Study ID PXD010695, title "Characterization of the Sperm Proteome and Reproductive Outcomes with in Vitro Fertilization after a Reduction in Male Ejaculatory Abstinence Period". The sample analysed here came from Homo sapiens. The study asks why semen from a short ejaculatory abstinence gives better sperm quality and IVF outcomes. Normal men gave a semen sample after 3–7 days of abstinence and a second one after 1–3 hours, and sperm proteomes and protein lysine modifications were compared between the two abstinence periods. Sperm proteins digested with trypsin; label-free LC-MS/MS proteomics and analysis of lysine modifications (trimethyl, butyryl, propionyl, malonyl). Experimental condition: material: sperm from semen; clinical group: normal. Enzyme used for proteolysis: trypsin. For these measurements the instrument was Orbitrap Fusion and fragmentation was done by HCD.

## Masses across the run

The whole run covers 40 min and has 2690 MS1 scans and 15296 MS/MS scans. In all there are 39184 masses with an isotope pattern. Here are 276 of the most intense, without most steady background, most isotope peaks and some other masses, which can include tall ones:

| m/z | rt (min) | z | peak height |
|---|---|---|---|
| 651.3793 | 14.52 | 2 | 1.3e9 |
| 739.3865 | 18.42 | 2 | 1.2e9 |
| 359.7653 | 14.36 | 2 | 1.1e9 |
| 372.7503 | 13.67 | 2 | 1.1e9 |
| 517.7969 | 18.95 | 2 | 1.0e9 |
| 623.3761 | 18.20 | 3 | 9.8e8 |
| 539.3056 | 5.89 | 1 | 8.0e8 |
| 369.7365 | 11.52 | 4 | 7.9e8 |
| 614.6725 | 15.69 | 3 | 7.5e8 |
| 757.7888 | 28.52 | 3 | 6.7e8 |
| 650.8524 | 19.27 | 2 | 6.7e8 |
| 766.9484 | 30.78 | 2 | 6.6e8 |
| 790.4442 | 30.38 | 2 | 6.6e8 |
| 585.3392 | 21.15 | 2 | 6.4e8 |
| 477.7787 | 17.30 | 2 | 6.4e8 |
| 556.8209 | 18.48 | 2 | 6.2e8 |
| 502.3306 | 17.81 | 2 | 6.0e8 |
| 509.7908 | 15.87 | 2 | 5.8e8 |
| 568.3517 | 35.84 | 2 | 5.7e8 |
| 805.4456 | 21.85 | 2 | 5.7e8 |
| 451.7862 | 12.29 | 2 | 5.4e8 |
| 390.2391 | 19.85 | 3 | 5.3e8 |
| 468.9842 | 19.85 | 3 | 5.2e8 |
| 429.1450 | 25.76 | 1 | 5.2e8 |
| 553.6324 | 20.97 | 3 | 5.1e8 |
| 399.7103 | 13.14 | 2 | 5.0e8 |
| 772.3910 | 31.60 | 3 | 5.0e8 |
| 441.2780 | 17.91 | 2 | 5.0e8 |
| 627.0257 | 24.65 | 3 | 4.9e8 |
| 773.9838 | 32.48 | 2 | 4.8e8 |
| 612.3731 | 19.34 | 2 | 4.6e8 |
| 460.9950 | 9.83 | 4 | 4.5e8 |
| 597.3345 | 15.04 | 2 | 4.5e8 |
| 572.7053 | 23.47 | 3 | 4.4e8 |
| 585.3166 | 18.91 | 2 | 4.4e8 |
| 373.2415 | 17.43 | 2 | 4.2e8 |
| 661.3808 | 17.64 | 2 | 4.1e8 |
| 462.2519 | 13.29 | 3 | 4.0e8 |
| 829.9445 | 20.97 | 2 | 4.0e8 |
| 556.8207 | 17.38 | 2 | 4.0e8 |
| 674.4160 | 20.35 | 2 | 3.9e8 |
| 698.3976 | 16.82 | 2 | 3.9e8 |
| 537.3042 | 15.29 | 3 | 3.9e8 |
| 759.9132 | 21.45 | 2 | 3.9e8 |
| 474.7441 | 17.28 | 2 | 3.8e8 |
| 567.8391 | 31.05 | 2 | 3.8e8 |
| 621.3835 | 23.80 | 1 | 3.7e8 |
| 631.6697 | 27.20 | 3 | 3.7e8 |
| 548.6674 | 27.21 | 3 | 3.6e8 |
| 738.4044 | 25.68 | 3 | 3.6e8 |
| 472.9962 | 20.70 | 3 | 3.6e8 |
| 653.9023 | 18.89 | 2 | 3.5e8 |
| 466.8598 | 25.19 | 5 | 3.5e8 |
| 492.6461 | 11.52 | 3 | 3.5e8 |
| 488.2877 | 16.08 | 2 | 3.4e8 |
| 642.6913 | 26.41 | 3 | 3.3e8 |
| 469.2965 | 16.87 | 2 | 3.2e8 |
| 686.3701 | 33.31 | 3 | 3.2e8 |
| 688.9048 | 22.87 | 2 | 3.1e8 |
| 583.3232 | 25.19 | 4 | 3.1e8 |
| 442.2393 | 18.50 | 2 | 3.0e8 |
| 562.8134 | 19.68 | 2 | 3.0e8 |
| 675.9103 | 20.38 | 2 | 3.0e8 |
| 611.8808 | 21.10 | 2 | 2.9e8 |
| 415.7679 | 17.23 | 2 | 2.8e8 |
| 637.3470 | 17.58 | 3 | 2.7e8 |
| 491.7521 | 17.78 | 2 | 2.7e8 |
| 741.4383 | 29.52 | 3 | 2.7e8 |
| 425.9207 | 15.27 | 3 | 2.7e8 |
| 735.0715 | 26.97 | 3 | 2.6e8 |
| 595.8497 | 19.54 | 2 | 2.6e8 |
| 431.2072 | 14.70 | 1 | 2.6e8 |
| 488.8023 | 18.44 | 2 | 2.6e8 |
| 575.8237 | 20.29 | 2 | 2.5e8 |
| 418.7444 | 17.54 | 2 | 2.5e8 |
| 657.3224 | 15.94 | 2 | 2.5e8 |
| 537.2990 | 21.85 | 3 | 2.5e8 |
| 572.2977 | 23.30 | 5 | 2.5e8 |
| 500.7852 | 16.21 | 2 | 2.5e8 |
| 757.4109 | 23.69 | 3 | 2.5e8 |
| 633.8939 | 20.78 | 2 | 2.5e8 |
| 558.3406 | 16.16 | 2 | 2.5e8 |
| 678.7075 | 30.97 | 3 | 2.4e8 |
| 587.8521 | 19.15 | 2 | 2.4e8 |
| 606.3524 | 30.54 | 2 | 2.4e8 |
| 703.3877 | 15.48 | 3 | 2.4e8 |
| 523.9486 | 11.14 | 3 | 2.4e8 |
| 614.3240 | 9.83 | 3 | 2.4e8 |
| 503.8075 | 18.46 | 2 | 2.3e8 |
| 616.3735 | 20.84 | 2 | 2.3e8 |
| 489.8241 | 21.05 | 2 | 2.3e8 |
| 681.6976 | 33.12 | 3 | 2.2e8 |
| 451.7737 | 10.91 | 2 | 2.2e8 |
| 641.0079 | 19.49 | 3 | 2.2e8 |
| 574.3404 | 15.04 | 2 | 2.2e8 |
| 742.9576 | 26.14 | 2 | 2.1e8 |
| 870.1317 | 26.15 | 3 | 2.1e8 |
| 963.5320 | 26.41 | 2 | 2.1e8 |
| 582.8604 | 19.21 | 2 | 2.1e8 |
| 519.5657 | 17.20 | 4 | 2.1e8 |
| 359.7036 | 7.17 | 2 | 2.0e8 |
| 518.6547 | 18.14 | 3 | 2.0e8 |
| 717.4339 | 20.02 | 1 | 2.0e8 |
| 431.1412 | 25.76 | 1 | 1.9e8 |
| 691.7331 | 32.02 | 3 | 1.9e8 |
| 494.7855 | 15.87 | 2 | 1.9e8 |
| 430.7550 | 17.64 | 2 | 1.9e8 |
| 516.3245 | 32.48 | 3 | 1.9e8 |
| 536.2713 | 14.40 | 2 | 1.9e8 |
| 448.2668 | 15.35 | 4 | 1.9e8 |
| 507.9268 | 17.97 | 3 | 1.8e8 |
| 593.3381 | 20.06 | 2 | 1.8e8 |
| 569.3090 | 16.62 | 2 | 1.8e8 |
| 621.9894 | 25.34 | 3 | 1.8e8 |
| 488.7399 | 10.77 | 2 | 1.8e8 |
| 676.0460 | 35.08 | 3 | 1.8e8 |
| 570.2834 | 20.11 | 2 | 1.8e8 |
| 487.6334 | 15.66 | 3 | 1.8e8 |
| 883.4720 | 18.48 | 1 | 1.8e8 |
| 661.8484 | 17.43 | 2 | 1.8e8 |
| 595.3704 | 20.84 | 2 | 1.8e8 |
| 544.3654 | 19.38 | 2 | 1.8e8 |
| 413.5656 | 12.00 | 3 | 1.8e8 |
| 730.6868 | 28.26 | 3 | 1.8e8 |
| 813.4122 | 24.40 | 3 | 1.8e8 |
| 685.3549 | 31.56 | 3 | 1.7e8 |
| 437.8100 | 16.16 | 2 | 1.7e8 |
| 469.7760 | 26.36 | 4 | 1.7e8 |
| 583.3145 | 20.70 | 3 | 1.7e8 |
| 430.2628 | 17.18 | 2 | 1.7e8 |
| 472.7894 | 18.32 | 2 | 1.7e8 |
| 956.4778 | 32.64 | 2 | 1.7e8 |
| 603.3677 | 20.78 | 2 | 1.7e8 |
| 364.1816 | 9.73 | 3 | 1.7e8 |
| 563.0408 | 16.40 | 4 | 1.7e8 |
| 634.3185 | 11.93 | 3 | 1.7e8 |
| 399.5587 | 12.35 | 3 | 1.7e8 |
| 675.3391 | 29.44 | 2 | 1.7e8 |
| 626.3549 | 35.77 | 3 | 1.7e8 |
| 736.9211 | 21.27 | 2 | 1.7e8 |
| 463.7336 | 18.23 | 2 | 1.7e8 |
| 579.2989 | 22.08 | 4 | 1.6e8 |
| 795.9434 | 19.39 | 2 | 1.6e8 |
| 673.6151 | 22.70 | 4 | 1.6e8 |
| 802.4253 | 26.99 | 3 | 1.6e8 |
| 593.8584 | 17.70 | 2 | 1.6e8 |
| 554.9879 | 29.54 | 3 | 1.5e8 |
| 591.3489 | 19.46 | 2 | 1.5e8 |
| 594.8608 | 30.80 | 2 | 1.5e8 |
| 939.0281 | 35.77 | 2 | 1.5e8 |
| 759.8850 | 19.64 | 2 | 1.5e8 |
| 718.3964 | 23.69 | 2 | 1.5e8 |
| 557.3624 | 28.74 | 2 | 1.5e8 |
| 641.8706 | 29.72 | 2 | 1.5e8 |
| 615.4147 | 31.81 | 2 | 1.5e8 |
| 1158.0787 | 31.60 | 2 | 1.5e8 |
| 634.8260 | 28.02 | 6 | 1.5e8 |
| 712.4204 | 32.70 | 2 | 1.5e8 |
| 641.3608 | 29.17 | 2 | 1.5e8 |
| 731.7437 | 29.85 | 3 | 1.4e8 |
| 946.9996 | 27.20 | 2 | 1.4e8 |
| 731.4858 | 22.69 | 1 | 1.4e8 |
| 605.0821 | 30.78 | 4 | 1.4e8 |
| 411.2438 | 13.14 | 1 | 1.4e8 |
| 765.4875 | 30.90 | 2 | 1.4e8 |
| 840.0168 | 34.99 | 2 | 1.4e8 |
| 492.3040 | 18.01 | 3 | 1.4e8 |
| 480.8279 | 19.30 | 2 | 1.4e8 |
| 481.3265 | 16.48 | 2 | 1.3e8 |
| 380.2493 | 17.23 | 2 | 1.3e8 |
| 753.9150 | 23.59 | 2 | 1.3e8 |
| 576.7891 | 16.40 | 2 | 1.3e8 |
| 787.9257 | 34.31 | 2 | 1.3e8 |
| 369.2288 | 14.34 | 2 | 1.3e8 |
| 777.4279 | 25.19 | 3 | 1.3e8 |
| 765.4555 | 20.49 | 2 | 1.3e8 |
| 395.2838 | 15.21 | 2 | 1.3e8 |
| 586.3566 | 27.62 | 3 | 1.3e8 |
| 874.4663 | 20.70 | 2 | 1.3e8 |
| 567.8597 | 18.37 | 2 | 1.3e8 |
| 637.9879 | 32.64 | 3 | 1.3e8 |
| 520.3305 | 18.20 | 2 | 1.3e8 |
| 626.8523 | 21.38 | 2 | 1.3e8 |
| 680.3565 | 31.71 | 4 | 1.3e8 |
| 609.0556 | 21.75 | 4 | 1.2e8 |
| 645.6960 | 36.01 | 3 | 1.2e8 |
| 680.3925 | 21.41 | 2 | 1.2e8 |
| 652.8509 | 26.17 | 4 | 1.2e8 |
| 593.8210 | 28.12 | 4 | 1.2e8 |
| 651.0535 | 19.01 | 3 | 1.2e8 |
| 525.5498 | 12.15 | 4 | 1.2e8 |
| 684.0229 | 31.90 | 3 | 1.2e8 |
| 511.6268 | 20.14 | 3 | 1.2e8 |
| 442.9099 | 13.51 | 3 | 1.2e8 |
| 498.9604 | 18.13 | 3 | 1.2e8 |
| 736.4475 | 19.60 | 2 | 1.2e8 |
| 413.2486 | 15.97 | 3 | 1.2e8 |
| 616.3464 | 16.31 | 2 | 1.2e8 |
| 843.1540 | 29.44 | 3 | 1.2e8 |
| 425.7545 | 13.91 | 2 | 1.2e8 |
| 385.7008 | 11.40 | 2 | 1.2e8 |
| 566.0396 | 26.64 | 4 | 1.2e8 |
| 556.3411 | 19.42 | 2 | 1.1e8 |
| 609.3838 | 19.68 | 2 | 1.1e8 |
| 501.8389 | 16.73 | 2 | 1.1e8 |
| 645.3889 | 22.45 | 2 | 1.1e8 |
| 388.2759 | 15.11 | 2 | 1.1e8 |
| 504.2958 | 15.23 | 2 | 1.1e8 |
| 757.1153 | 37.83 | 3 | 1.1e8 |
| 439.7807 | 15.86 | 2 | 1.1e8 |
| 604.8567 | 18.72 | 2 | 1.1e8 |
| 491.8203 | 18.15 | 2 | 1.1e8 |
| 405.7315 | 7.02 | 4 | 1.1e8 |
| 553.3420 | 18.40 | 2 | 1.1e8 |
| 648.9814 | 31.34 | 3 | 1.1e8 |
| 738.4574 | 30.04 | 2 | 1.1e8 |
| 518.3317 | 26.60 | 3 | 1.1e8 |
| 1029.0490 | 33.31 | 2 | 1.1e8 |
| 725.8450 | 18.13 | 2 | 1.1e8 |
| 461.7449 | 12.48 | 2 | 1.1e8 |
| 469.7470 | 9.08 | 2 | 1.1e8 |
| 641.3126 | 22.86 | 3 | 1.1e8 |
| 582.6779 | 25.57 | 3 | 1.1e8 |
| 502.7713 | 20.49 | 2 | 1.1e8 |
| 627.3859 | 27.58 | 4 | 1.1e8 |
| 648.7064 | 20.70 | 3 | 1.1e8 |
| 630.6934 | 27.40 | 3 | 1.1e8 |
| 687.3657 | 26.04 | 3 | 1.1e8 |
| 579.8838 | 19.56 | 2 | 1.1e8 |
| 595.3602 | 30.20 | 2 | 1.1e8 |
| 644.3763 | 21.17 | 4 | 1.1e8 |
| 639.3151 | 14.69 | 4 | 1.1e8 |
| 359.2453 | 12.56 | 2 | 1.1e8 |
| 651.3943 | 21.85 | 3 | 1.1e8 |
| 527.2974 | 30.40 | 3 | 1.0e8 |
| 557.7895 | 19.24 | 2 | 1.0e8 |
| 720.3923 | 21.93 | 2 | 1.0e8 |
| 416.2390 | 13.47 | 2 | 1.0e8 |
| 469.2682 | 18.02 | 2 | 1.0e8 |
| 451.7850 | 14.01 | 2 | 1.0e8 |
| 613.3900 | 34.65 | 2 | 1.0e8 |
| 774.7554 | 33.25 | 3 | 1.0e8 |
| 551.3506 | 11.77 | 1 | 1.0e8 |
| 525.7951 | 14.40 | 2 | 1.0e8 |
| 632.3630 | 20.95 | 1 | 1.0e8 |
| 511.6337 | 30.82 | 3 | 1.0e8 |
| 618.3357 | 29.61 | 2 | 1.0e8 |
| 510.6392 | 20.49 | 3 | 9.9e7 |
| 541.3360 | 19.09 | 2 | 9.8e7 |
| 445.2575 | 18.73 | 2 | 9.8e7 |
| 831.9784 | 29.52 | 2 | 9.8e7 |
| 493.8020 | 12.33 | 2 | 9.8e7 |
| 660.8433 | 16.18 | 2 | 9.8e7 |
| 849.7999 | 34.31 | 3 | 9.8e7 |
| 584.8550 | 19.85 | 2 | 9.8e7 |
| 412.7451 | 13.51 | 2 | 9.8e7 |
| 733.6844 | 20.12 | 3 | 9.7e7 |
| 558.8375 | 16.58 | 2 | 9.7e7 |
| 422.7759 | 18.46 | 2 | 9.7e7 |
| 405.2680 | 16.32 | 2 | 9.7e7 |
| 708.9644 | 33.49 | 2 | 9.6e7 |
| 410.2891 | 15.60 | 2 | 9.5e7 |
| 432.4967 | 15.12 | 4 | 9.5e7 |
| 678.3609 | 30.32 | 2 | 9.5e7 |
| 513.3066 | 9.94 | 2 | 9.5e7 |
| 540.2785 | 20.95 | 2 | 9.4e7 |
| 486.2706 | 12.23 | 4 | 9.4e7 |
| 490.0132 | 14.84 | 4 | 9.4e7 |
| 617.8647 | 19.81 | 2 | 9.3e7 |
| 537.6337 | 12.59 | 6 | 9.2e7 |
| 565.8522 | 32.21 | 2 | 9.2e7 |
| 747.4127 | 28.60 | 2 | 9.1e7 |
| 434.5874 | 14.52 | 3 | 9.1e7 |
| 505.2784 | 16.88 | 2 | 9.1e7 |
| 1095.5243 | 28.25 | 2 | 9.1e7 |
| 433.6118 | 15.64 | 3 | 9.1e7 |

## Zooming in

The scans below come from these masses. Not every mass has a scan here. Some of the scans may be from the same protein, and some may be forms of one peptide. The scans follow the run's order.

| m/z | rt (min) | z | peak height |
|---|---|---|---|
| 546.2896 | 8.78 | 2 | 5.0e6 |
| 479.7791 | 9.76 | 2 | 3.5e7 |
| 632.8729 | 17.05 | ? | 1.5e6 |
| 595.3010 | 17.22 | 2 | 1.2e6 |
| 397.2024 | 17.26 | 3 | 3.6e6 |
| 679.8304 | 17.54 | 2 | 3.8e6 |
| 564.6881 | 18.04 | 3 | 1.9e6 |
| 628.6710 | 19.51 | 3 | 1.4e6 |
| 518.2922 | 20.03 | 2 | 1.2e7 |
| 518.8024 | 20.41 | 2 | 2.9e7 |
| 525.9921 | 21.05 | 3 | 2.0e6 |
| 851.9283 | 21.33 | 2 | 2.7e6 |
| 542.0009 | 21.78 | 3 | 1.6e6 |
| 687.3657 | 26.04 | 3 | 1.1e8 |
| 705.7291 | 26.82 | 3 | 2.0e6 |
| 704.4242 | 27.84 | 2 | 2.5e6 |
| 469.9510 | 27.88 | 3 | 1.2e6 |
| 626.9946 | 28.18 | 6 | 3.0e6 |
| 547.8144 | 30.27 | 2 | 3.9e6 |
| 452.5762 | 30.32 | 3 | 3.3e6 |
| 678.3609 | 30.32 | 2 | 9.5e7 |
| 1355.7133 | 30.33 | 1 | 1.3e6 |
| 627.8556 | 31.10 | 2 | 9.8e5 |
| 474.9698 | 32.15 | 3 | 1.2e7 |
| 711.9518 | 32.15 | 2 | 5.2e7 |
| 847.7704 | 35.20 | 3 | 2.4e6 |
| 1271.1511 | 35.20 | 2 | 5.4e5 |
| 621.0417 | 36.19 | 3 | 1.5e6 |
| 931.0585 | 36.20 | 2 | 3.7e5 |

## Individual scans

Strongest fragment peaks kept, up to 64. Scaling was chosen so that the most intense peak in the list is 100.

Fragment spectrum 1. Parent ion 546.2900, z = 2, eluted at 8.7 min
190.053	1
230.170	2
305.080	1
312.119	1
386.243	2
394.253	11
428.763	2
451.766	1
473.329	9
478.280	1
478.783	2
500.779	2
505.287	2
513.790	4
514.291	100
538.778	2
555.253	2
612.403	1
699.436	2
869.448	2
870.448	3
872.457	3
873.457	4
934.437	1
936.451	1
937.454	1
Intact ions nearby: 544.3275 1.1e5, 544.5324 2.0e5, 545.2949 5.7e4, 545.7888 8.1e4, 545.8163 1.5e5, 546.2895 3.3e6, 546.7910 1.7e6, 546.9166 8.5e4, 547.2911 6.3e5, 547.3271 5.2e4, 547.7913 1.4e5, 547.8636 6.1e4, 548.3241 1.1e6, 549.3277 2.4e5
Peptide: (ac)-M(ox)DASRPK(tmt)
ID confidence: 99%
Alternative assignments: n/a
Protein: Actin-like protein 9 (ACTL9, Q8TC94)
Explained peaks:
  473.33 y2
  394.25 y5²⁺
  451.77 y6²⁺
  190.05 b1
  305.08 b2
  612.40 y3-NH3
  699.44 y4-NH3
  312.12 b3-CH4SO
  555.25 b5-CH4SO
  514.29 prec-CH4SO²⁺
  230.17 whole tag

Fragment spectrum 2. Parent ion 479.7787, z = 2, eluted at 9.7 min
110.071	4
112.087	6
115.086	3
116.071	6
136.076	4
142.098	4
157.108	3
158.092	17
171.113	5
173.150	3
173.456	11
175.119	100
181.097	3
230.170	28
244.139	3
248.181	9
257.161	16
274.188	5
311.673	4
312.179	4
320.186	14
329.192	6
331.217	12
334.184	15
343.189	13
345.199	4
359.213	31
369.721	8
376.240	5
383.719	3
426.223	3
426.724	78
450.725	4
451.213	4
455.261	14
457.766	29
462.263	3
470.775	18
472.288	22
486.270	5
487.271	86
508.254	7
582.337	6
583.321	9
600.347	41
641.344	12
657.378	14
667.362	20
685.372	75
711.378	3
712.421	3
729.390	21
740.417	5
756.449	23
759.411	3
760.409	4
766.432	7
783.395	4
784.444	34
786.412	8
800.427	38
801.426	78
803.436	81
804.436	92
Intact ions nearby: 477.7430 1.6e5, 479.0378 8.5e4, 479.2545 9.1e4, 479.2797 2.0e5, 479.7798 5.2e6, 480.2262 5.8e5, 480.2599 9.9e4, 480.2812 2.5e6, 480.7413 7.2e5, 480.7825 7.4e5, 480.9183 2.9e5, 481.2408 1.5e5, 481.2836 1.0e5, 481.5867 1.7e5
Peptide: (tmt)-EGAPTVR
ID confidence: 85%
Alternative assignments: n/a
Protein: Protein Aster-C (GRAMD1C, Q8IYS0)
Explained peaks:
  175.12 y1
  274.19 y2
  472.29 y4
  600.35 y6
  359.21 b1
  487.27 b3
  685.37 b5
  784.44 b6
  157.11 y1-H2O
  158.09 y1-NH3
  257.16 y2-NH3
  455.26 y4-NH3
  582.34 y6-H2O
  583.32 y6-NH3
  667.36 b5-H2O
  766.43 b6-H2O
  331.22 a1
  657.38 a5
  756.45 a6
  470.78 prec-H2O²⁺
  112.09 imm(R-NH3)
  230.17 whole tag

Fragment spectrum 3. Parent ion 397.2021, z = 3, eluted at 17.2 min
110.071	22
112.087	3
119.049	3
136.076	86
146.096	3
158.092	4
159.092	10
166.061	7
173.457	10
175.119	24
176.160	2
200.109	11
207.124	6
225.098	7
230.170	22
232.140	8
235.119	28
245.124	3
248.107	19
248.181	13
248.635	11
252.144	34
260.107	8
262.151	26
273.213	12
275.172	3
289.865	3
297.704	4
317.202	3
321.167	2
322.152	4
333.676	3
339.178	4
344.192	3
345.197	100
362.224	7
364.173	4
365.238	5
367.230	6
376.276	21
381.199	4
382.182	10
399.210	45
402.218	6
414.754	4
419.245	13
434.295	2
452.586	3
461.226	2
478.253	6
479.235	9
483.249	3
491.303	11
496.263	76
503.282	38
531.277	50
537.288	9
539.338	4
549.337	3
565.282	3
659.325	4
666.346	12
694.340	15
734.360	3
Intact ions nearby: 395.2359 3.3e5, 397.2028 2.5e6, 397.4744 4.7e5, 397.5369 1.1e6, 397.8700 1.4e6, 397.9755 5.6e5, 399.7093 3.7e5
Peptide: (tmt)-DWYPHSR
ID confidence: 99%
Alternative assignments: n/a
Protein: Heat shock protein beta-1 (HSPB1, P04792)
Explained peaks:
  175.12 y1
  262.15 y2
  399.21 y3
  200.11 y3²⁺
  496.26 y4
  248.64 y4²⁺
  659.33 y5
  345.20 b1
  531.28 b2
  694.34 b3
  158.09 y1-NH3
  245.12 y2-NH3
  381.20 y3-H2O
  382.18 y3-NH3
  478.25 y4-H2O
  479.24 y4-NH3
  317.20 a1
  503.28 a2
  666.35 a3
  207.12 internal PH-CO
  225.10 internal HS
  235.12 internal PH
  322.15 internal PHS
  110.07 imm(H)
  112.09 imm(R-NH3)
  136.08 imm(Y)
  159.09 imm(W)
  230.17 whole tag

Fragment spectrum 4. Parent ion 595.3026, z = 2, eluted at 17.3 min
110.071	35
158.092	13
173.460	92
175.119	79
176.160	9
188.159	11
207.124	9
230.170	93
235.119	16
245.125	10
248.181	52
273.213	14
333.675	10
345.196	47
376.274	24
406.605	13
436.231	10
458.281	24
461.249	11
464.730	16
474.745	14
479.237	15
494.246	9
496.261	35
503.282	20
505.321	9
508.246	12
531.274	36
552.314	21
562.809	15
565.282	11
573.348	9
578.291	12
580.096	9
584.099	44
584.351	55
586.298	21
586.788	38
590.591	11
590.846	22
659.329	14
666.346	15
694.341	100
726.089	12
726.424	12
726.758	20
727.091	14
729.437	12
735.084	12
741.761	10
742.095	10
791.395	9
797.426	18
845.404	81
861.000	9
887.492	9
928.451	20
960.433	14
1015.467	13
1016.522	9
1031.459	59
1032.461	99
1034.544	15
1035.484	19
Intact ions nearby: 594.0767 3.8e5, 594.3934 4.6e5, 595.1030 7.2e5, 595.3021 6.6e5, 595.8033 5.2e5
Same neutral mass as scan 3, in a different charge state and at about the same time. Shared peaks include that scan's b1, b2, b3, y1, y4 and y5.
Peptide: (tmt)-DWYPHSR
ID confidence: 99%
Alternative assignments: n/a
Protein: Heat shock protein beta-1 (HSPB1, P04792)
Explained peaks:
  175.12 y1
  496.26 y4
  659.33 y5
  845.40 y6
  345.20 b1
  531.27 b2
  694.34 b3
  791.40 b4
  928.45 b5
  464.73 b5²⁺
  508.25 b6²⁺
  158.09 y1-NH3
  245.13 y2-NH3
  479.24 y4-NH3
  503.28 a2
  666.35 a3
  586.30 prec-H2O²⁺
  586.79 prec-NH3²⁺
  110.07 imm(H)
  230.17 whole tag

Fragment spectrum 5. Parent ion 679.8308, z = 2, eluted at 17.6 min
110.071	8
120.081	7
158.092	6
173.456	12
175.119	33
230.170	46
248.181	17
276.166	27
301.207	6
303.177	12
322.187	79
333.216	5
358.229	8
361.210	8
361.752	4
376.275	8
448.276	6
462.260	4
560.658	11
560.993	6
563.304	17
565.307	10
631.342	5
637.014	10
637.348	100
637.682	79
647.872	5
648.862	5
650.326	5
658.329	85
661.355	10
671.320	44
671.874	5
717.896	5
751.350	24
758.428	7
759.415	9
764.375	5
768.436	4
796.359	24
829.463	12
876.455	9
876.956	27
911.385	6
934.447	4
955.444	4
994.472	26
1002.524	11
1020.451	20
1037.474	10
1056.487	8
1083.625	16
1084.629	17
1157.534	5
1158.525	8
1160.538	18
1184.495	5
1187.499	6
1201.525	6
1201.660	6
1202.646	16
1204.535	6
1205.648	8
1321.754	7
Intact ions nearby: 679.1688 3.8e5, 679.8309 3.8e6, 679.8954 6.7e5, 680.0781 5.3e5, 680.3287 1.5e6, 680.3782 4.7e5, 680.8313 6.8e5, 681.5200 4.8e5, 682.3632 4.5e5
Peptide: (tmt)-AFN(deam)SNYEQR
ID confidence: 90%
Alternative assignments: n/a
Protein: Brefeldin A-inhibited guanine nucleotide-exchange protein 2 (ARFGEF2, Q9Y6D5)
Explained peaks:
  175.12 y1
  303.18 y2
  796.36 y6
  911.39 y7
  301.21 b1
  448.28 b2
  563.30 b3
  764.38 b5
  1056.49 b7
  158.09 y1-NH3
  671.32 prec-NH3²⁺
  120.08 imm(F)
  230.17 whole tag

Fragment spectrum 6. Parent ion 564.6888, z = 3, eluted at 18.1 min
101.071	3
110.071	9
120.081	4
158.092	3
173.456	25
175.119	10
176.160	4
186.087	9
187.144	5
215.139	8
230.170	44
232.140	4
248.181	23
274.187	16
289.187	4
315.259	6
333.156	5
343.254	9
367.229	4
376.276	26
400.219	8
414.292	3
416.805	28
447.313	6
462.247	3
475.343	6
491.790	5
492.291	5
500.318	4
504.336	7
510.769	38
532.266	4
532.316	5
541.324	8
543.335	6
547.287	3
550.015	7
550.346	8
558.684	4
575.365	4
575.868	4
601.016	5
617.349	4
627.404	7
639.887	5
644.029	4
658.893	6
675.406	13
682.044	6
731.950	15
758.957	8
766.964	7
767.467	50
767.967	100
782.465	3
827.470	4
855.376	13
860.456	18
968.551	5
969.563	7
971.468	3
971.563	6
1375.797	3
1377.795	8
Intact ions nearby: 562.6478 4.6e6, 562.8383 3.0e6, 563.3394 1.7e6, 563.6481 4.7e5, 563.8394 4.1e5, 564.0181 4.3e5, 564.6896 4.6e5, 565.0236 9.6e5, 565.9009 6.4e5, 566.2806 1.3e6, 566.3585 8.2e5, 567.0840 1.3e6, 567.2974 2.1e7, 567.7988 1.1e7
Peptide: (tmt)-LAETTDK(tmt)VK(tmt)
ID confidence: 99%
Alternative assignments: n/a
Protein: Tyrosine-protein phosphatase non-receptor type 11 (PTPN11, Q06124)
Explained peaks:
  376.28 y1
  475.34 y2
  416.81 y3²⁺
  575.37 y6²⁺
  639.89 y7²⁺
  675.41 y8²⁺
  343.25 b1
  414.29 b2
  543.34 b3
  860.46 b6
  658.89 b8²⁺
  315.26 a1
  558.68 prec-H2O³⁺
  230.17 whole tag
  575.87 y6²⁺ iso1

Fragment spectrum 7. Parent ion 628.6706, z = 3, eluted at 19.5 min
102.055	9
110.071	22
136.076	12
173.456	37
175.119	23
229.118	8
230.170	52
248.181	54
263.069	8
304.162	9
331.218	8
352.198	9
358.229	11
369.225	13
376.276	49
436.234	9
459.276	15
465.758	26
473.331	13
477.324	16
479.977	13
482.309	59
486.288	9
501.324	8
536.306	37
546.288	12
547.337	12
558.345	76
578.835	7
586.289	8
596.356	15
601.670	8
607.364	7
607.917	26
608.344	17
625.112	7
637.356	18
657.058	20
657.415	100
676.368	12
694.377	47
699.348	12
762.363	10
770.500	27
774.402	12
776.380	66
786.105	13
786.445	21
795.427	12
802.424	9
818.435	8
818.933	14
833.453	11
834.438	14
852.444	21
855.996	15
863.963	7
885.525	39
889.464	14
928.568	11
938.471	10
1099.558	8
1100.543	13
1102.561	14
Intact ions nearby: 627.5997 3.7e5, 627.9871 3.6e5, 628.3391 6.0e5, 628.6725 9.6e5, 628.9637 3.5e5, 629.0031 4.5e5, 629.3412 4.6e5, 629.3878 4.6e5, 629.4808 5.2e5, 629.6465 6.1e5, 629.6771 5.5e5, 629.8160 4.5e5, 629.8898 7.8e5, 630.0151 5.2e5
Peptide: (tmt)-TGAVVIDM(ox)GTGTC(cam)K(tmt)
ID confidence: 99%
Alternative assignments: n/a
Protein: Actin-like protein 9 (ACTL9, Q8TC94)
Explained peaks:
  376.28 y1
  536.31 y2
  637.36 y3
  694.38 y4
  795.43 y5
  852.44 y6
  331.22 b1
  459.28 b3
  558.35 b4
  657.42 b5
  770.50 b6
  885.53 b7
  676.37 y4-H2O
  834.44 y6-H2O
  230.17 whole tag

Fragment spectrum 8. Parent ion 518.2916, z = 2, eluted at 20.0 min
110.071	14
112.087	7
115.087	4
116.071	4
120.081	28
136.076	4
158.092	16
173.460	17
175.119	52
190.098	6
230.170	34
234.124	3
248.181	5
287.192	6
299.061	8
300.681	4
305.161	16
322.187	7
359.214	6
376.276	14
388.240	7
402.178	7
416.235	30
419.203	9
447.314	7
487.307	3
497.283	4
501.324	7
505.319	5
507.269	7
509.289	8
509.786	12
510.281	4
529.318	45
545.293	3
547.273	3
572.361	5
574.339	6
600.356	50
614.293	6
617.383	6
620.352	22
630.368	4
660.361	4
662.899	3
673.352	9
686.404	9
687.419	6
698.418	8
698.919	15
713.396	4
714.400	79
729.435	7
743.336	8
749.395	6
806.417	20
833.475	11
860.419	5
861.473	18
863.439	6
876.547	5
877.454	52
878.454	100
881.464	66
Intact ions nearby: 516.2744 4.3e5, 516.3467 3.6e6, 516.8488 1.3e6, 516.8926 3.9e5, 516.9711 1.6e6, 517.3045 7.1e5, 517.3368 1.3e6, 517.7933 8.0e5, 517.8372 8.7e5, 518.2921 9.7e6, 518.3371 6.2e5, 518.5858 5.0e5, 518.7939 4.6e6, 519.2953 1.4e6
Peptide: (tmt)-GELANFR
ID confidence: 99%
Alternative assignments: n/a
Protein: Brefeldin A-inhibited guanine nucleotide-exchange protein 2 (ARFGEF2, Q9Y6D5) (or a close relative)
Explained peaks:
  175.12 y1
  322.19 y2
  507.27 y4
  620.35 y5
  749.40 y6
  287.19 b1
  416.24 b2
  529.32 b3
  600.36 b4
  714.40 b5
  861.47 b6
  158.09 y1-NH3
  305.16 y2-NH3
  419.20 y3-NH3
  388.24 a2
  501.32 a3
  572.36 a4
  686.40 a5
  833.48 a6
  509.29 prec-H2O²⁺
  112.09 imm(R-NH3)
  120.08 imm(F)
  230.17 whole tag

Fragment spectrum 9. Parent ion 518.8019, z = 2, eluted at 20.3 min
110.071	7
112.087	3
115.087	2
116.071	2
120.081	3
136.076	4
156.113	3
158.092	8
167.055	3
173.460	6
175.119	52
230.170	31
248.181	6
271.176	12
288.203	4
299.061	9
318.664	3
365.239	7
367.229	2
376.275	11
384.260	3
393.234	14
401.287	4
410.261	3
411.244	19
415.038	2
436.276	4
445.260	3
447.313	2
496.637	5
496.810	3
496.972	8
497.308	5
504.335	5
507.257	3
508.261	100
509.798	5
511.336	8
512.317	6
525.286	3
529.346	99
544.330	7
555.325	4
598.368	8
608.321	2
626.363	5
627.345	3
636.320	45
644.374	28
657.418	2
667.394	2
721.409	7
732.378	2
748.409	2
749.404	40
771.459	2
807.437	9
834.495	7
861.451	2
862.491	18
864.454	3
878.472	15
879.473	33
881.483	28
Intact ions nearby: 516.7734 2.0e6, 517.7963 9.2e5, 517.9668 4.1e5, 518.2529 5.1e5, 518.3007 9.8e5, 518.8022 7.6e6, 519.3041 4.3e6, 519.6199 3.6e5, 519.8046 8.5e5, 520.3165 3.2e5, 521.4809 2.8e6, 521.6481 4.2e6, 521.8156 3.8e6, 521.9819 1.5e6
Peptide: unassigned

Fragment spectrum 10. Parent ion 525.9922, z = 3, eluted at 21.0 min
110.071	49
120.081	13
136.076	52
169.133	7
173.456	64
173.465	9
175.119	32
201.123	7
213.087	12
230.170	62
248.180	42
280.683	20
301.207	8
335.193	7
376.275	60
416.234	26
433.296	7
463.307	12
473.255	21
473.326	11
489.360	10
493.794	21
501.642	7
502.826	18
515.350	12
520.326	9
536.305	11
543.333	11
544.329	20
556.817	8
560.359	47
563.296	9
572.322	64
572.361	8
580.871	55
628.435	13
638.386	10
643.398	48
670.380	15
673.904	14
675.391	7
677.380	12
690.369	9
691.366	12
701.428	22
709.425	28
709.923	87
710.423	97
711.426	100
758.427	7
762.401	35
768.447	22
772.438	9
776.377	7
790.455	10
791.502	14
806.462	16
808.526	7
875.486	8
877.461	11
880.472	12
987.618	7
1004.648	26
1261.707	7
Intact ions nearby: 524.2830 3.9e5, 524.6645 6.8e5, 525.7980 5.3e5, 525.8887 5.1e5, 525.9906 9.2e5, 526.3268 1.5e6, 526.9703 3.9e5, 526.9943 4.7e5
Peptide: (tmt)-ADGVPVYLK(tmt)R
ID confidence: 99%
Alternative assignments: n/a
Protein: Cytochrome c oxidase subunit 7A2-like, mitochondrial (COX7A2L, O14548)
Explained peaks:
  175.12 y1
  808.53 y4
  1004.65 y6
  502.83 y6²⁺
  580.87 y8²⁺
  638.39 y9²⁺
  301.21 b1
  416.23 b2
  473.26 b3
  572.32 b4
  768.45 b6
  701.43 b9²⁺
  515.35 y2-NH3
  628.44 y3-NH3
  791.50 y4-NH3
  987.62 y6-NH3
  572.36 y8-NH3²⁺
  544.33 a4
  136.08 imm(Y)
  230.17 whole tag

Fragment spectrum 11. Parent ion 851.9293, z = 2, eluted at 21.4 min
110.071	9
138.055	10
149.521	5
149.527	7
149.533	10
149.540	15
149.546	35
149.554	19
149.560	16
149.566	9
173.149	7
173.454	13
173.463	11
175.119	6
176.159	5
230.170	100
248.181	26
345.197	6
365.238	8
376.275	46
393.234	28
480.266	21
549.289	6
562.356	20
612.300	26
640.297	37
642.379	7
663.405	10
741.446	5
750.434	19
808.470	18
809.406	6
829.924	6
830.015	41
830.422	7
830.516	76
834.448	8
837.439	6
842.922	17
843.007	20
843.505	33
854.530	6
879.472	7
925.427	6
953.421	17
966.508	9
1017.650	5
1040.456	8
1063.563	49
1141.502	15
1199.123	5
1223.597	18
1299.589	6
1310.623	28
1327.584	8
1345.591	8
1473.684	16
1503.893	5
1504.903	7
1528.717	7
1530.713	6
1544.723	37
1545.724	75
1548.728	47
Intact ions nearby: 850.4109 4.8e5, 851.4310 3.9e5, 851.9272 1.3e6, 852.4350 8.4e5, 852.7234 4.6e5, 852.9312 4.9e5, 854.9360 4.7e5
Peptide: (tmt)-YSC(cam)PSESTWK(tmt)
ID confidence: 99%
Alternative assignments: n/a
Protein: Protein MON2 homolog (MON2, Q7Z3U7)
Explained peaks:
  376.28 y1
  562.36 y2
  663.41 y3
  750.43 y4
  879.47 y5
  966.51 y6
  1063.56 y7
  1223.60 y8
  612.30 y8²⁺
  1310.62 y9
  393.23 b1
  480.27 b2
  640.30 b3
  953.42 b6
  1040.46 b7
  1141.50 b8
  1327.58 b9
  365.24 a1
  925.43 a6
  1299.59 a9
  842.92 prec-H2O²⁺
  230.17 whole tag

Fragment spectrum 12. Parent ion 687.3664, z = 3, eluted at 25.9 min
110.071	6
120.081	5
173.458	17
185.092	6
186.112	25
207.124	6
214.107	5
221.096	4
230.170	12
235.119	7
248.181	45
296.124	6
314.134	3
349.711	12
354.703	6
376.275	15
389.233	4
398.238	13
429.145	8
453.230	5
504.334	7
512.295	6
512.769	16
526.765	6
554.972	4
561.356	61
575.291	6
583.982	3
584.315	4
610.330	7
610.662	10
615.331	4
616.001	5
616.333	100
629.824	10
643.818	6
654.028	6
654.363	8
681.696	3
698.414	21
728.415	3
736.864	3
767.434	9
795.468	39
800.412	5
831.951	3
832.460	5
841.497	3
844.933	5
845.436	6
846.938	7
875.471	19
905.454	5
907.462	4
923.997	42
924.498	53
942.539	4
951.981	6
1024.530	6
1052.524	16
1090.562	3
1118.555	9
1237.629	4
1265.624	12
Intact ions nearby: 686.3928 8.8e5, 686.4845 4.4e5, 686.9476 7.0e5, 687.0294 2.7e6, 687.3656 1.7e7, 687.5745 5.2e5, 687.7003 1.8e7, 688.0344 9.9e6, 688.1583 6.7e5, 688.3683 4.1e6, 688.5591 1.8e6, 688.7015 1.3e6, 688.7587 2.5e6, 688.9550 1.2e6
Peptide: unidentified

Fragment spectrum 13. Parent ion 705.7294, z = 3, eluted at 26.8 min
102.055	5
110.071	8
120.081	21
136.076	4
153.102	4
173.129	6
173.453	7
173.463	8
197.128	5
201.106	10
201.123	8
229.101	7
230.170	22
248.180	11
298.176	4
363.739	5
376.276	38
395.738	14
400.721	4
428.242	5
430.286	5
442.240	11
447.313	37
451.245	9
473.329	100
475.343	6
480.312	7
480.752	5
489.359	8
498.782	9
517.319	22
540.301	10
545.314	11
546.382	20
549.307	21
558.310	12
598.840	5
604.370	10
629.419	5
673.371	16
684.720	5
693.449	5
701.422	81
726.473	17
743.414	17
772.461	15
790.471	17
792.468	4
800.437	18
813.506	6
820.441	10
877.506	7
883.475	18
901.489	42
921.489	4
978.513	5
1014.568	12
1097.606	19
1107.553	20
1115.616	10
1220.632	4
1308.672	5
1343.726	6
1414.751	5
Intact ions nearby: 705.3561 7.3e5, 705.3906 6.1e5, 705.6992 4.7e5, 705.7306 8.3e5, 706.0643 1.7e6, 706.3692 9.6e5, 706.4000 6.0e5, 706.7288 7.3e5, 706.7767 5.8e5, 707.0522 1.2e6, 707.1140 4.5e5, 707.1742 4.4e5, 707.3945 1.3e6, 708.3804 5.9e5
Peptide: (tmt)-SLSPEGTLTVEAPMPK(tmt)
ID confidence: 99%
Alternative assignments: n/a
Protein: Heat shock protein beta-1 (HSPB1, P04792)
Explained peaks:
  376.28 y1
  473.33 y2
  604.37 y3
  701.42 y4
  772.46 y5
  430.29 b2
  517.32 b3
  743.41 b5
  800.44 b6
  901.49 b7
  1014.57 b8
  1115.62 b9
  1343.73 b11
  1414.75 b12
  883.48 b7-H2O
  1097.61 b9-H2O
  173.13 internal LS-CO
  201.11 internal PM-CO
  201.12 internal LS
  229.10 internal PM
  298.18 internal LSP
  102.06 imm(E)
  230.17 whole tag

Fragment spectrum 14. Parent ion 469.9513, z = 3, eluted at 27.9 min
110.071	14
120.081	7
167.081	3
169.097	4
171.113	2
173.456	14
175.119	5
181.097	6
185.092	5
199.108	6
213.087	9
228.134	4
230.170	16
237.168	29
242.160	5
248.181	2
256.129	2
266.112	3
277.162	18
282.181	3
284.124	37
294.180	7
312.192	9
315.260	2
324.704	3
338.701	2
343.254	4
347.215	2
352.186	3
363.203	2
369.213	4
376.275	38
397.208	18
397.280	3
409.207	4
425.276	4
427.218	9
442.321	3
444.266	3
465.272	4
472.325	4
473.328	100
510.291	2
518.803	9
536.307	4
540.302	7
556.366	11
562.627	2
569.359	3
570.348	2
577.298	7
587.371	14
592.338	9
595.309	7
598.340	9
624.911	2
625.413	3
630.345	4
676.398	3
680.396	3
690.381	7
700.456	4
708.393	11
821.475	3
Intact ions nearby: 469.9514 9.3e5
Peptide: DPALPTLLNPK(tmt)
ID confidence: 99%
Alternative assignments: n/a
Protein: Mannosyl-oligosaccharide glucosidase (MOGS, Q13724)
Explained peaks:
  376.28 y1
  473.33 y2
  237.17 y2²⁺
  587.37 y3
  700.46 y4
  213.09 b2
  284.12 b3
  397.21 b4
  595.31 b6
  708.39 b7
  821.48 b8
  569.36 y3-H2O
  570.35 y3-NH3
  266.11 b3-H2O
  577.30 b6-H2O
  690.38 b7-H2O
  185.09 a2
  256.13 a3
  369.21 a4
  680.40 a7
  169.10 internal PA
  171.11 internal PT-CO
  181.10 internal PT-H2O
  199.11 internal PT
  228.13 internal LN
  282.18 internal PAL
  294.18 internal LPT-H2O
  312.19 internal LPT
  425.28 internal LPTL
  230.17 whole tag

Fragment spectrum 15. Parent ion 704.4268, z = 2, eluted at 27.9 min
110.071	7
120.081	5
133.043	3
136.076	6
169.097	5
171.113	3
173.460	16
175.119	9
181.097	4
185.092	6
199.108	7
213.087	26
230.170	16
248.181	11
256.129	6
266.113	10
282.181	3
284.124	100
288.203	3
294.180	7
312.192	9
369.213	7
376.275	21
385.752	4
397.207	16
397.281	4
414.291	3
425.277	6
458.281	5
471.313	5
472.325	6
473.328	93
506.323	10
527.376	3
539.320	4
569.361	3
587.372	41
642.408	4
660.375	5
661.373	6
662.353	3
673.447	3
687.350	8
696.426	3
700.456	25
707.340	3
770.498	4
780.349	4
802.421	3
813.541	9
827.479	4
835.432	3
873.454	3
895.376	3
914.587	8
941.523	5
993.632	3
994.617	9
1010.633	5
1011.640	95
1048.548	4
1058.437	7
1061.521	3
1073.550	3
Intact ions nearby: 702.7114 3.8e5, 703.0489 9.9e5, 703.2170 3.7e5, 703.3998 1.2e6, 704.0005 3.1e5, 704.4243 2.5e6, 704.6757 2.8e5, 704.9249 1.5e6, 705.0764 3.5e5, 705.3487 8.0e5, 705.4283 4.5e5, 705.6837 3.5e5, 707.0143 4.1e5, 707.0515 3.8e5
The same neutral mass as scan 14, in a different charge state and at about the same time. Recurring here: that scan's b2, b3, b4, y1, y2, y3 and y4.
Peptide: DPALPTLLNPK(tmt)
ID confidence: 99%
Alternative assignments: n/a
Protein: Mannosyl-oligosaccharide glucosidase (MOGS, Q13724)
Explained peaks:
  376.28 y1
  473.33 y2
  587.37 y3
  700.46 y4
  813.54 y5
  914.59 y6
  1011.64 y7
  506.32 y7²⁺
  213.09 b2
  284.12 b3
  397.21 b4
  569.36 y3-H2O
  993.63 y7-H2O
  994.62 y7-NH3
  266.11 b3-H2O
  185.09 a2
  256.13 a3
  369.21 a4
  169.10 internal PA
  171.11 internal PT-CO
  181.10 internal PT-H2O
  199.11 internal PT
  282.18 internal PAL
  294.18 internal LPT-H2O
  312.19 internal LPT
  425.28 internal LPTL
  539.32 internal PTLLN
  230.17 whole tag

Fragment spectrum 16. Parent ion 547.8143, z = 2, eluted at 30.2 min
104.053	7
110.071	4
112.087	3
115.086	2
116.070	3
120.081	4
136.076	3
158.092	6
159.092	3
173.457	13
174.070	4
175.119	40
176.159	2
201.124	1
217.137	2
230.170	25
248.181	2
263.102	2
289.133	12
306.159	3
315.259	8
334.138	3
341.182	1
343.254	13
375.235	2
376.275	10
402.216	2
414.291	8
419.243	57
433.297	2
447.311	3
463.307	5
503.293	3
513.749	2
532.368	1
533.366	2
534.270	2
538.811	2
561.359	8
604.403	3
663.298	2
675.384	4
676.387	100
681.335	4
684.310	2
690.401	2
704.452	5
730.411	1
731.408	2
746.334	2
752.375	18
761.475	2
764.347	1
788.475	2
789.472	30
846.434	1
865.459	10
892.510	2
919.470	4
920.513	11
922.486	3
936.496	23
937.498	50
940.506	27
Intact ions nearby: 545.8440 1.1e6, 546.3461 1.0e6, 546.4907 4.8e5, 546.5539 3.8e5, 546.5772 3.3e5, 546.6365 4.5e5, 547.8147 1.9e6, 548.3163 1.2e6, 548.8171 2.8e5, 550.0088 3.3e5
Peptide: (tmt)-LAFDIMR
ID confidence: 99%
Alternative assignments: n/a
Protein: Histone-lysine N-methyltransferase SMYD3 (SMYD3, Q9H7B4)
Explained peaks:
  175.12 y1
  306.16 y2
  419.24 y3
  534.27 y4
  681.34 y5
  752.38 y6
  343.25 b1
  414.29 b2
  561.36 b3
  676.39 b4
  789.47 b5
  920.51 b6
  158.09 y1-NH3
  289.13 y2-NH3
  402.22 y3-NH3
  315.26 a1
  533.37 a3
  761.48 a5
  892.51 a6
  538.81 prec-H2O²⁺
  263.10 internal FD
  334.14 internal AFD
  104.05 imm(M)
  112.09 imm(R-NH3)
  120.08 imm(F)
  230.17 whole tag

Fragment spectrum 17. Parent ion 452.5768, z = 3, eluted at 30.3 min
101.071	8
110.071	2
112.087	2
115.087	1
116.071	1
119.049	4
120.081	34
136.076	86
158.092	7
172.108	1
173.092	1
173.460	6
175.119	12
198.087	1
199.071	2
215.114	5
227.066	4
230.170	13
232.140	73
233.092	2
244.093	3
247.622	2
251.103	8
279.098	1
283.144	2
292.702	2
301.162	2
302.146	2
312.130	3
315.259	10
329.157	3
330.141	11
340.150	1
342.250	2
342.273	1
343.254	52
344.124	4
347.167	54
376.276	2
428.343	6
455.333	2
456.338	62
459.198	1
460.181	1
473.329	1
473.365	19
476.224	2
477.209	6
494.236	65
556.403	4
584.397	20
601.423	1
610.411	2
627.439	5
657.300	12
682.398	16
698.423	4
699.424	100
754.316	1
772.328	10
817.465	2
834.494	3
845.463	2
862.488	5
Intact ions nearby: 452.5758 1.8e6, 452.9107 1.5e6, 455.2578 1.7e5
Peptide: (tmt)-LLQDYFN(deam)GR
ID confidence: 99%
Alternative assignments: n/a
Protein: Heat shock 70 kDa protein 1-like (HSPA1L, P34931)
Explained peaks:
  175.12 y1
  232.14 y2
  347.17 y3
  494.24 y4
  247.62 y4²⁺
  657.30 y5
  329.16 y5²⁺
  772.33 y6
  343.25 b1
  456.34 b2
  584.40 b3
  699.42 b4
  862.49 b5
  158.09 y1-NH3
  215.11 y2-NH3
  330.14 y3-NH3
  476.22 y4-H2O
  477.21 y4-NH3
  754.32 y6-H2O
  682.40 b4-NH3
  845.46 b5-NH3
  315.26 a1
  428.34 a2
  556.40 a3
  834.49 a5
  244.09 internal QD
  251.10 internal DY-CO
  279.10 internal DY
  101.07 imm(Q)
  112.09 imm(R-NH3)
  120.08 imm(F)
  136.08 imm(Y)
  230.17 whole tag

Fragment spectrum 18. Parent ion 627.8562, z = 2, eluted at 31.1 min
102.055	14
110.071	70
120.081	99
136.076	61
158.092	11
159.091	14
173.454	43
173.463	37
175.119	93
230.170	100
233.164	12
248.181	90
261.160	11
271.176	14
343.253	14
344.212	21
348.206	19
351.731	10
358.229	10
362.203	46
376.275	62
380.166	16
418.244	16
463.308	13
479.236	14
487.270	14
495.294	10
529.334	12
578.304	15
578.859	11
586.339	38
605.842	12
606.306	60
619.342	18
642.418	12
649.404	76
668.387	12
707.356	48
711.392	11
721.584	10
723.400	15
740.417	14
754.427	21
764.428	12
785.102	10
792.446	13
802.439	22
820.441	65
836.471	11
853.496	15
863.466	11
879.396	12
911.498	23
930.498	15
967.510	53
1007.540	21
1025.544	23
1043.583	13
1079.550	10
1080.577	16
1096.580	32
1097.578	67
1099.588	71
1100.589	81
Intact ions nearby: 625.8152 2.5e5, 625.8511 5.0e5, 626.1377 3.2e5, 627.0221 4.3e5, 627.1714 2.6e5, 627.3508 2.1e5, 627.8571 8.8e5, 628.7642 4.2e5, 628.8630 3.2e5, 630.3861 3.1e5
Peptide: (tmt)-NFDTIFLR
ID confidence: 99%
Alternative assignments: n/a
Protein: AFG1-like ATPase (AFG1L, Q8WV93)
Explained peaks:
  175.12 y1
  649.40 y5
  764.43 y6
  911.50 y7
  344.21 b1
  606.31 b3
  707.36 b4
  820.44 b5
  967.51 b6
  158.09 y1-NH3
  271.18 y2-NH3
  418.24 y3-NH3
  792.45 a5
  619.34 prec-NH3²⁺
  120.08 imm(F)
  230.17 whole tag

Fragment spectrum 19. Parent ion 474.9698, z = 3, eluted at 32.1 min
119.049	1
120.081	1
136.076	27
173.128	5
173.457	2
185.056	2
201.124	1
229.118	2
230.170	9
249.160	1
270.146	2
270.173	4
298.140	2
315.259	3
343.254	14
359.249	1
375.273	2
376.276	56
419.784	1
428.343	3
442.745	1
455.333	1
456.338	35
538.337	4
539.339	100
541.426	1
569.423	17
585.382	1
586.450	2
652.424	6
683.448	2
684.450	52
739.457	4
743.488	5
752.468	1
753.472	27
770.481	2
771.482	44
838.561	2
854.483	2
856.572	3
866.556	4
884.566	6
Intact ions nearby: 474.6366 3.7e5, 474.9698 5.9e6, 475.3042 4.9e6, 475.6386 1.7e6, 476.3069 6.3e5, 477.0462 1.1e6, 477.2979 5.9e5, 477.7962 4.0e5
Peptide: (tmt)-ILIDSIYK(tmt)
ID confidence: 99%
Alternative assignments: n/a
Protein: 1-phosphatidylinositol 4,5-bisphosphate phosphodiesterase eta-1 (PLCH1, Q4KWH8)
Explained peaks:
  376.28 y1
  539.34 y2
  270.17 y2²⁺
  652.42 y3
  739.46 y4
  854.48 y5
  343.25 b1
  456.34 b2
  569.42 b3
  684.45 b4
  771.48 b5
  884.57 b6
  359.25 y1-NH3
  753.47 b5-H2O
  866.56 b6-H2O
  315.26 a1
  428.34 a2
  541.43 a3
  743.49 a5
  856.57 a6
  173.13 internal SI-CO
  201.12 internal SI
  229.12 internal ID
  136.08 imm(Y)
  230.17 whole tag

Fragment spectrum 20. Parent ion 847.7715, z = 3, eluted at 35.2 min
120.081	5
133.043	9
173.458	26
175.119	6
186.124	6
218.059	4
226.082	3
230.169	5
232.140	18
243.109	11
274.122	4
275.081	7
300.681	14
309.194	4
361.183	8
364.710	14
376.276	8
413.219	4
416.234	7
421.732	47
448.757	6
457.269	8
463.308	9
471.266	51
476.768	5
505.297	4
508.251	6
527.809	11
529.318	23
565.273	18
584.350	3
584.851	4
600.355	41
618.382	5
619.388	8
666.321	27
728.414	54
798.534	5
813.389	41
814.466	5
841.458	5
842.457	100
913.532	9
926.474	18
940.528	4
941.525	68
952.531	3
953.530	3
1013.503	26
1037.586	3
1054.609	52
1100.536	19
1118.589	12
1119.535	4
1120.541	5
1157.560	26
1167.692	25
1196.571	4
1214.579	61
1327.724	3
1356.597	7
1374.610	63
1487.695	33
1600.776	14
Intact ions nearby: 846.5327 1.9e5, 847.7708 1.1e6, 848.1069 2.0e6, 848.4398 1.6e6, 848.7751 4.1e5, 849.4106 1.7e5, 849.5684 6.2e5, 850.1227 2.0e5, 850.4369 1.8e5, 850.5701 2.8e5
Peptide: (tmt)-ADLAQNVLLC(cam)GGSSLFTGFEGR
ID confidence: 99%
Alternative assignments: n/a
Protein: Actin-like protein 9 (ACTL9, Q8TC94)
Explained peaks:
  175.12 y1
  232.14 y2
  361.18 y3
  508.25 y4
  565.27 y5
  666.32 y6
  813.39 y7
  926.47 y8
  1013.50 y9
  1100.54 y10
  1157.56 y11
  1214.58 y12
  1374.61 y13
  1487.70 y14
  1600.78 y15
  416.23 b2
  529.32 b3
  600.36 b4
  728.41 b5
  842.46 b6
  941.53 b7
  1054.61 b8
  1167.69 b9
  1327.72 b10
  1196.57 y12-H2O
  1356.60 y13-H2O
  1037.59 b8-NH3
  814.47 a6
  913.53 a7
  218.06 internal C(cam)G
  243.11 internal QN
  274.12 internal LC(cam)
  275.08 internal C(cam)GG
  120.08 imm(F)
  133.04 imm(C(cam))
  230.17 whole tag

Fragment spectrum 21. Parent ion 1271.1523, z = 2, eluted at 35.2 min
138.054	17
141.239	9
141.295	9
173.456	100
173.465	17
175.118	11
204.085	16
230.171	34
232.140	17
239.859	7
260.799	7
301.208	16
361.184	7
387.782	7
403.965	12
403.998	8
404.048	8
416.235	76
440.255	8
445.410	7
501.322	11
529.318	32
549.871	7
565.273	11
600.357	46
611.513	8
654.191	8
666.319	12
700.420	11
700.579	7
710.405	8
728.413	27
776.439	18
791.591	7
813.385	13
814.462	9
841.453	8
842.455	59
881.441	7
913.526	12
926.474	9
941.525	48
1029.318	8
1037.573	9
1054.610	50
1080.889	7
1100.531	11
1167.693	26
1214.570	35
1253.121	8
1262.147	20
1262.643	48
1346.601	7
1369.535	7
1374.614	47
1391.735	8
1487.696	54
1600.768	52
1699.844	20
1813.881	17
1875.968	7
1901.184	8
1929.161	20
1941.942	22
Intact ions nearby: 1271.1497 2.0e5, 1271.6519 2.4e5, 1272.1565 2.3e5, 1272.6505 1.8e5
Same neutral mass as scan 20, in a different charge state and at about the same time. Shared peaks include that scan's y6, y7, y8, y10, y12, y13, y14 and y15.
Peptide: (tmt)-ADLAQNVLLC(cam)GGSSLFTGFEGR
ID confidence: 99%
Alternative assignments: n/a
Protein: Actin-like protein 9 (ACTL9, Q8TC94)
Explained peaks:
  175.12 y1
  232.14 y2
  361.18 y3
  565.27 y5
  666.32 y6
  813.39 y7
  926.47 y8
  1100.53 y10
  1214.57 y12
  1374.61 y13
  1487.70 y14
  1600.77 y15
  1699.84 y16
  1813.88 y17
  1941.94 y18
  301.21 b1
  416.24 b2
  529.32 b3
  600.36 b4
  728.41 b5
  842.46 b6
  941.53 b7
  1054.61 b8
  1167.69 b9
  1875.97 b16
  710.41 b5-H2O
  1037.57 b8-NH3
  501.32 a3
  700.42 a5
  814.46 a6
  913.53 a7
  1262.15 prec-H2O²⁺
  1262.64 prec-NH3²⁺
  230.17 whole tag

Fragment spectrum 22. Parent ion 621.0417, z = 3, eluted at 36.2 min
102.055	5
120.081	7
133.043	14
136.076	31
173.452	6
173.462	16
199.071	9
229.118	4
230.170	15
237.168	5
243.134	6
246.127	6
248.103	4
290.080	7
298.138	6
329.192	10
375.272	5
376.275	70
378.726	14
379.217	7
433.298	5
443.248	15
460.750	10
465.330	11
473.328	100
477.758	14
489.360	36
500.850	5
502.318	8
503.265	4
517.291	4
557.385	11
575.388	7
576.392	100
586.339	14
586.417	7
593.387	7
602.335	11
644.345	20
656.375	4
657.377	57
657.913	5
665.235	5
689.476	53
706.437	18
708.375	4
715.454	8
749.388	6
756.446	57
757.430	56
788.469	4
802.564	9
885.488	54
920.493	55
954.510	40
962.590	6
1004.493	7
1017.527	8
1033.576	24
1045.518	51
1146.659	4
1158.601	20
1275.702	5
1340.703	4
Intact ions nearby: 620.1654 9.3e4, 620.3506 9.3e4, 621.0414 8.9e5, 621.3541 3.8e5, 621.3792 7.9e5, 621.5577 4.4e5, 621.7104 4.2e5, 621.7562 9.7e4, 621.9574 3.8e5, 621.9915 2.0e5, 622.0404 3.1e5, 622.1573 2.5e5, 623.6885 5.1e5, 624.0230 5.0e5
Peptide: (tmt)-EDAVLYLLEIPK(tmt)
ID confidence: 99%
Alternative assignments: n/a
Protein: Tight junction protein 2 (TJP2, Q9UDY2)
Explained peaks:
  376.28 y1
  473.33 y2
  237.17 y2²⁺
  586.42 y3
  715.45 y4
  644.35 b4
  757.43 b5
  920.49 b6
  1033.58 b7
  1146.66 b8
  1275.70 b9
  102.06 imm(E)
  136.08 imm(Y)
  230.17 whole tag

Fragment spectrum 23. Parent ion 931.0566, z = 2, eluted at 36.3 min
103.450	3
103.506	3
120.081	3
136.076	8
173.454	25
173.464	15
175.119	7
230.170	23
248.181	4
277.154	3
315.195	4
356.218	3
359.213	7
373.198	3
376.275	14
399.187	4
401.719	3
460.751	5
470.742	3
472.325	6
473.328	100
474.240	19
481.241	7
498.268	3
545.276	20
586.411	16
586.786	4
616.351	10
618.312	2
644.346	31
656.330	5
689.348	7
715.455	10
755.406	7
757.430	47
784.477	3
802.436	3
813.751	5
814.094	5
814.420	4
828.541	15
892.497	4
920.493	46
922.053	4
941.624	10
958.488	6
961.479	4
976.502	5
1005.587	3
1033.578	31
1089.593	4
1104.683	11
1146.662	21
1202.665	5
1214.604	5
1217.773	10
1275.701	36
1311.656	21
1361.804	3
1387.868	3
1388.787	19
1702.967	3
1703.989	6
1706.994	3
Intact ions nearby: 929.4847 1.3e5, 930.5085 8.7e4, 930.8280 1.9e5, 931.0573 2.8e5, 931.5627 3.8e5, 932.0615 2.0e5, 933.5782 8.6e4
The same neutral mass as scan 22, at another charge and at about the same time. The peaks in common include scan 22's b6, b7, b8, b9, y1, y2, y3 and y4.
Peptide: (tmt)-EDAVLYLLEIPK(tmt)
ID confidence: 99%
Alternative assignments: n/a
Protein: Tight junction protein 2 (TJP2, Q9UDY2)
Explained peaks:
  376.28 y1
  473.33 y2
  586.41 y3
  715.46 y4
  828.54 y5
  941.62 y6
  1104.68 y7
  1217.77 y8
  1387.87 y10
  359.21 b1
  474.24 b2
  545.28 b3
  644.35 b4
  757.43 b5
  920.49 b6
  1033.58 b7
  1146.66 b8
  1275.70 b9
  1388.79 b10
  616.35 a4
  892.50 a6
  1005.59 a7
  922.05 prec-H2O²⁺
  277.15 internal LY
  356.22 internal LLE
  136.08 imm(Y)
  230.17 whole tag

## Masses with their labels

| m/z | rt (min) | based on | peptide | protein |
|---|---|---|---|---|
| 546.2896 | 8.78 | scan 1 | (ac)-M(ox)DASRPK(tmt) | ACTL9 |
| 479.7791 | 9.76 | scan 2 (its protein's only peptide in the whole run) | (tmt)-EGAPTVR | GRAMD1C (rests on one peptide) |
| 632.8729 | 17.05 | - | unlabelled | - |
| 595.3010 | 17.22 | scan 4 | (tmt)-DWYPHSR | HSPB1 |
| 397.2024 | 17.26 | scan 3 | (tmt)-DWYPHSR | HSPB1 |
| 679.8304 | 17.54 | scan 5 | (tmt)-AFN(deam)SNYEQR | ARFGEF2 |
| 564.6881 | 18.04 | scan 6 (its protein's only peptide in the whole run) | (tmt)-LAETTDK(tmt)VK(tmt) | PTPN11 (rests on one peptide) |
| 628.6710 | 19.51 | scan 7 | (tmt)-TGAVVIDM(ox)GTGTC(cam)K(tmt) | ACTL9 |
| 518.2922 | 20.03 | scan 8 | (tmt)-GELANFR | ARFGEF2 (or a close relative) |
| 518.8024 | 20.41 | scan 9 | unlabelled | - |
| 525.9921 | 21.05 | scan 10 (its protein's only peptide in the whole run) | (tmt)-ADGVPVYLK(tmt)R | COX7A2L (rests on one peptide) |
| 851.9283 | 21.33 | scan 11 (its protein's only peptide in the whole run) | (tmt)-YSC(cam)PSESTWK(tmt) | MON2 (rests on one peptide) |
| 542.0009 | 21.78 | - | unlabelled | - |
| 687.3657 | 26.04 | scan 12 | unlabelled | - |
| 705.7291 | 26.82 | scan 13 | (tmt)-SLSPEGTLTVEAPMPK(tmt) | HSPB1 |
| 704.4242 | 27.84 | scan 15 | DPALPTLLNPK(tmt) | MOGS |
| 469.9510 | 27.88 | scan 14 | DPALPTLLNPK(tmt) | MOGS |
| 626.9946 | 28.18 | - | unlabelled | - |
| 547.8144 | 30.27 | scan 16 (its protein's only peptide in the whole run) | (tmt)-LAFDIMR | SMYD3 (rests on one peptide) |
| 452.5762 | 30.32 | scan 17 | (tmt)-LLQDYFN(deam)GR | HSPA1L |
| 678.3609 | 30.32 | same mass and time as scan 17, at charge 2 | (tmt)-LLQDYFN(deam)GR | HSPA1L |
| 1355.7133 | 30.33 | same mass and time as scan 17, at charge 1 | (tmt)-LLQDYFN(deam)GR | HSPA1L |
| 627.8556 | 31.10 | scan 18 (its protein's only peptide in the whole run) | (tmt)-NFDTIFLR | AFG1L (rests on one peptide) |
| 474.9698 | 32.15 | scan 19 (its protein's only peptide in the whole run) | (tmt)-ILIDSIYK(tmt) | PLCH1 (rests on one peptide) |
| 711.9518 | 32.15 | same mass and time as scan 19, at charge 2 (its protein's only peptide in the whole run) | (tmt)-ILIDSIYK(tmt) | PLCH1 (rests on one peptide) |
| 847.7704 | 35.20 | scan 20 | (tmt)-ADLAQNVLLC(cam)GGSSLFTGFEGR | ACTL9 |
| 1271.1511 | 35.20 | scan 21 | (tmt)-ADLAQNVLLC(cam)GGSSLFTGFEGR | ACTL9 |
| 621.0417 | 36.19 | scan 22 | (tmt)-EDAVLYLLEIPK(tmt) | TJP2 |
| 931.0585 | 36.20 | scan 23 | (tmt)-EDAVLYLLEIPK(tmt) | TJP2 |

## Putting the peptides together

- Scans 1, 7, 20 and 21: 3 peptides of Actin-like protein 9 (ACTL9, Q8TC94). These scans cover residues 1-7, 49-62 and 332-353 of its 416 residues.
- Scans 3, 4 and 13: 2 peptides of Heat shock protein beta-1 (HSPB1, P04792). These scans cover residues 21-27 and 156-171 of its 205 residues.
- Scans 5 and 8: 2 peptides of Brefeldin A-inhibited guanine nucleotide-exchange protein 2 (ARFGEF2, Q9Y6D5). These scans cover residues 1172-1178 and 1627-1635 of its 1785 residues. 1 of the peptides could also come from a close relative.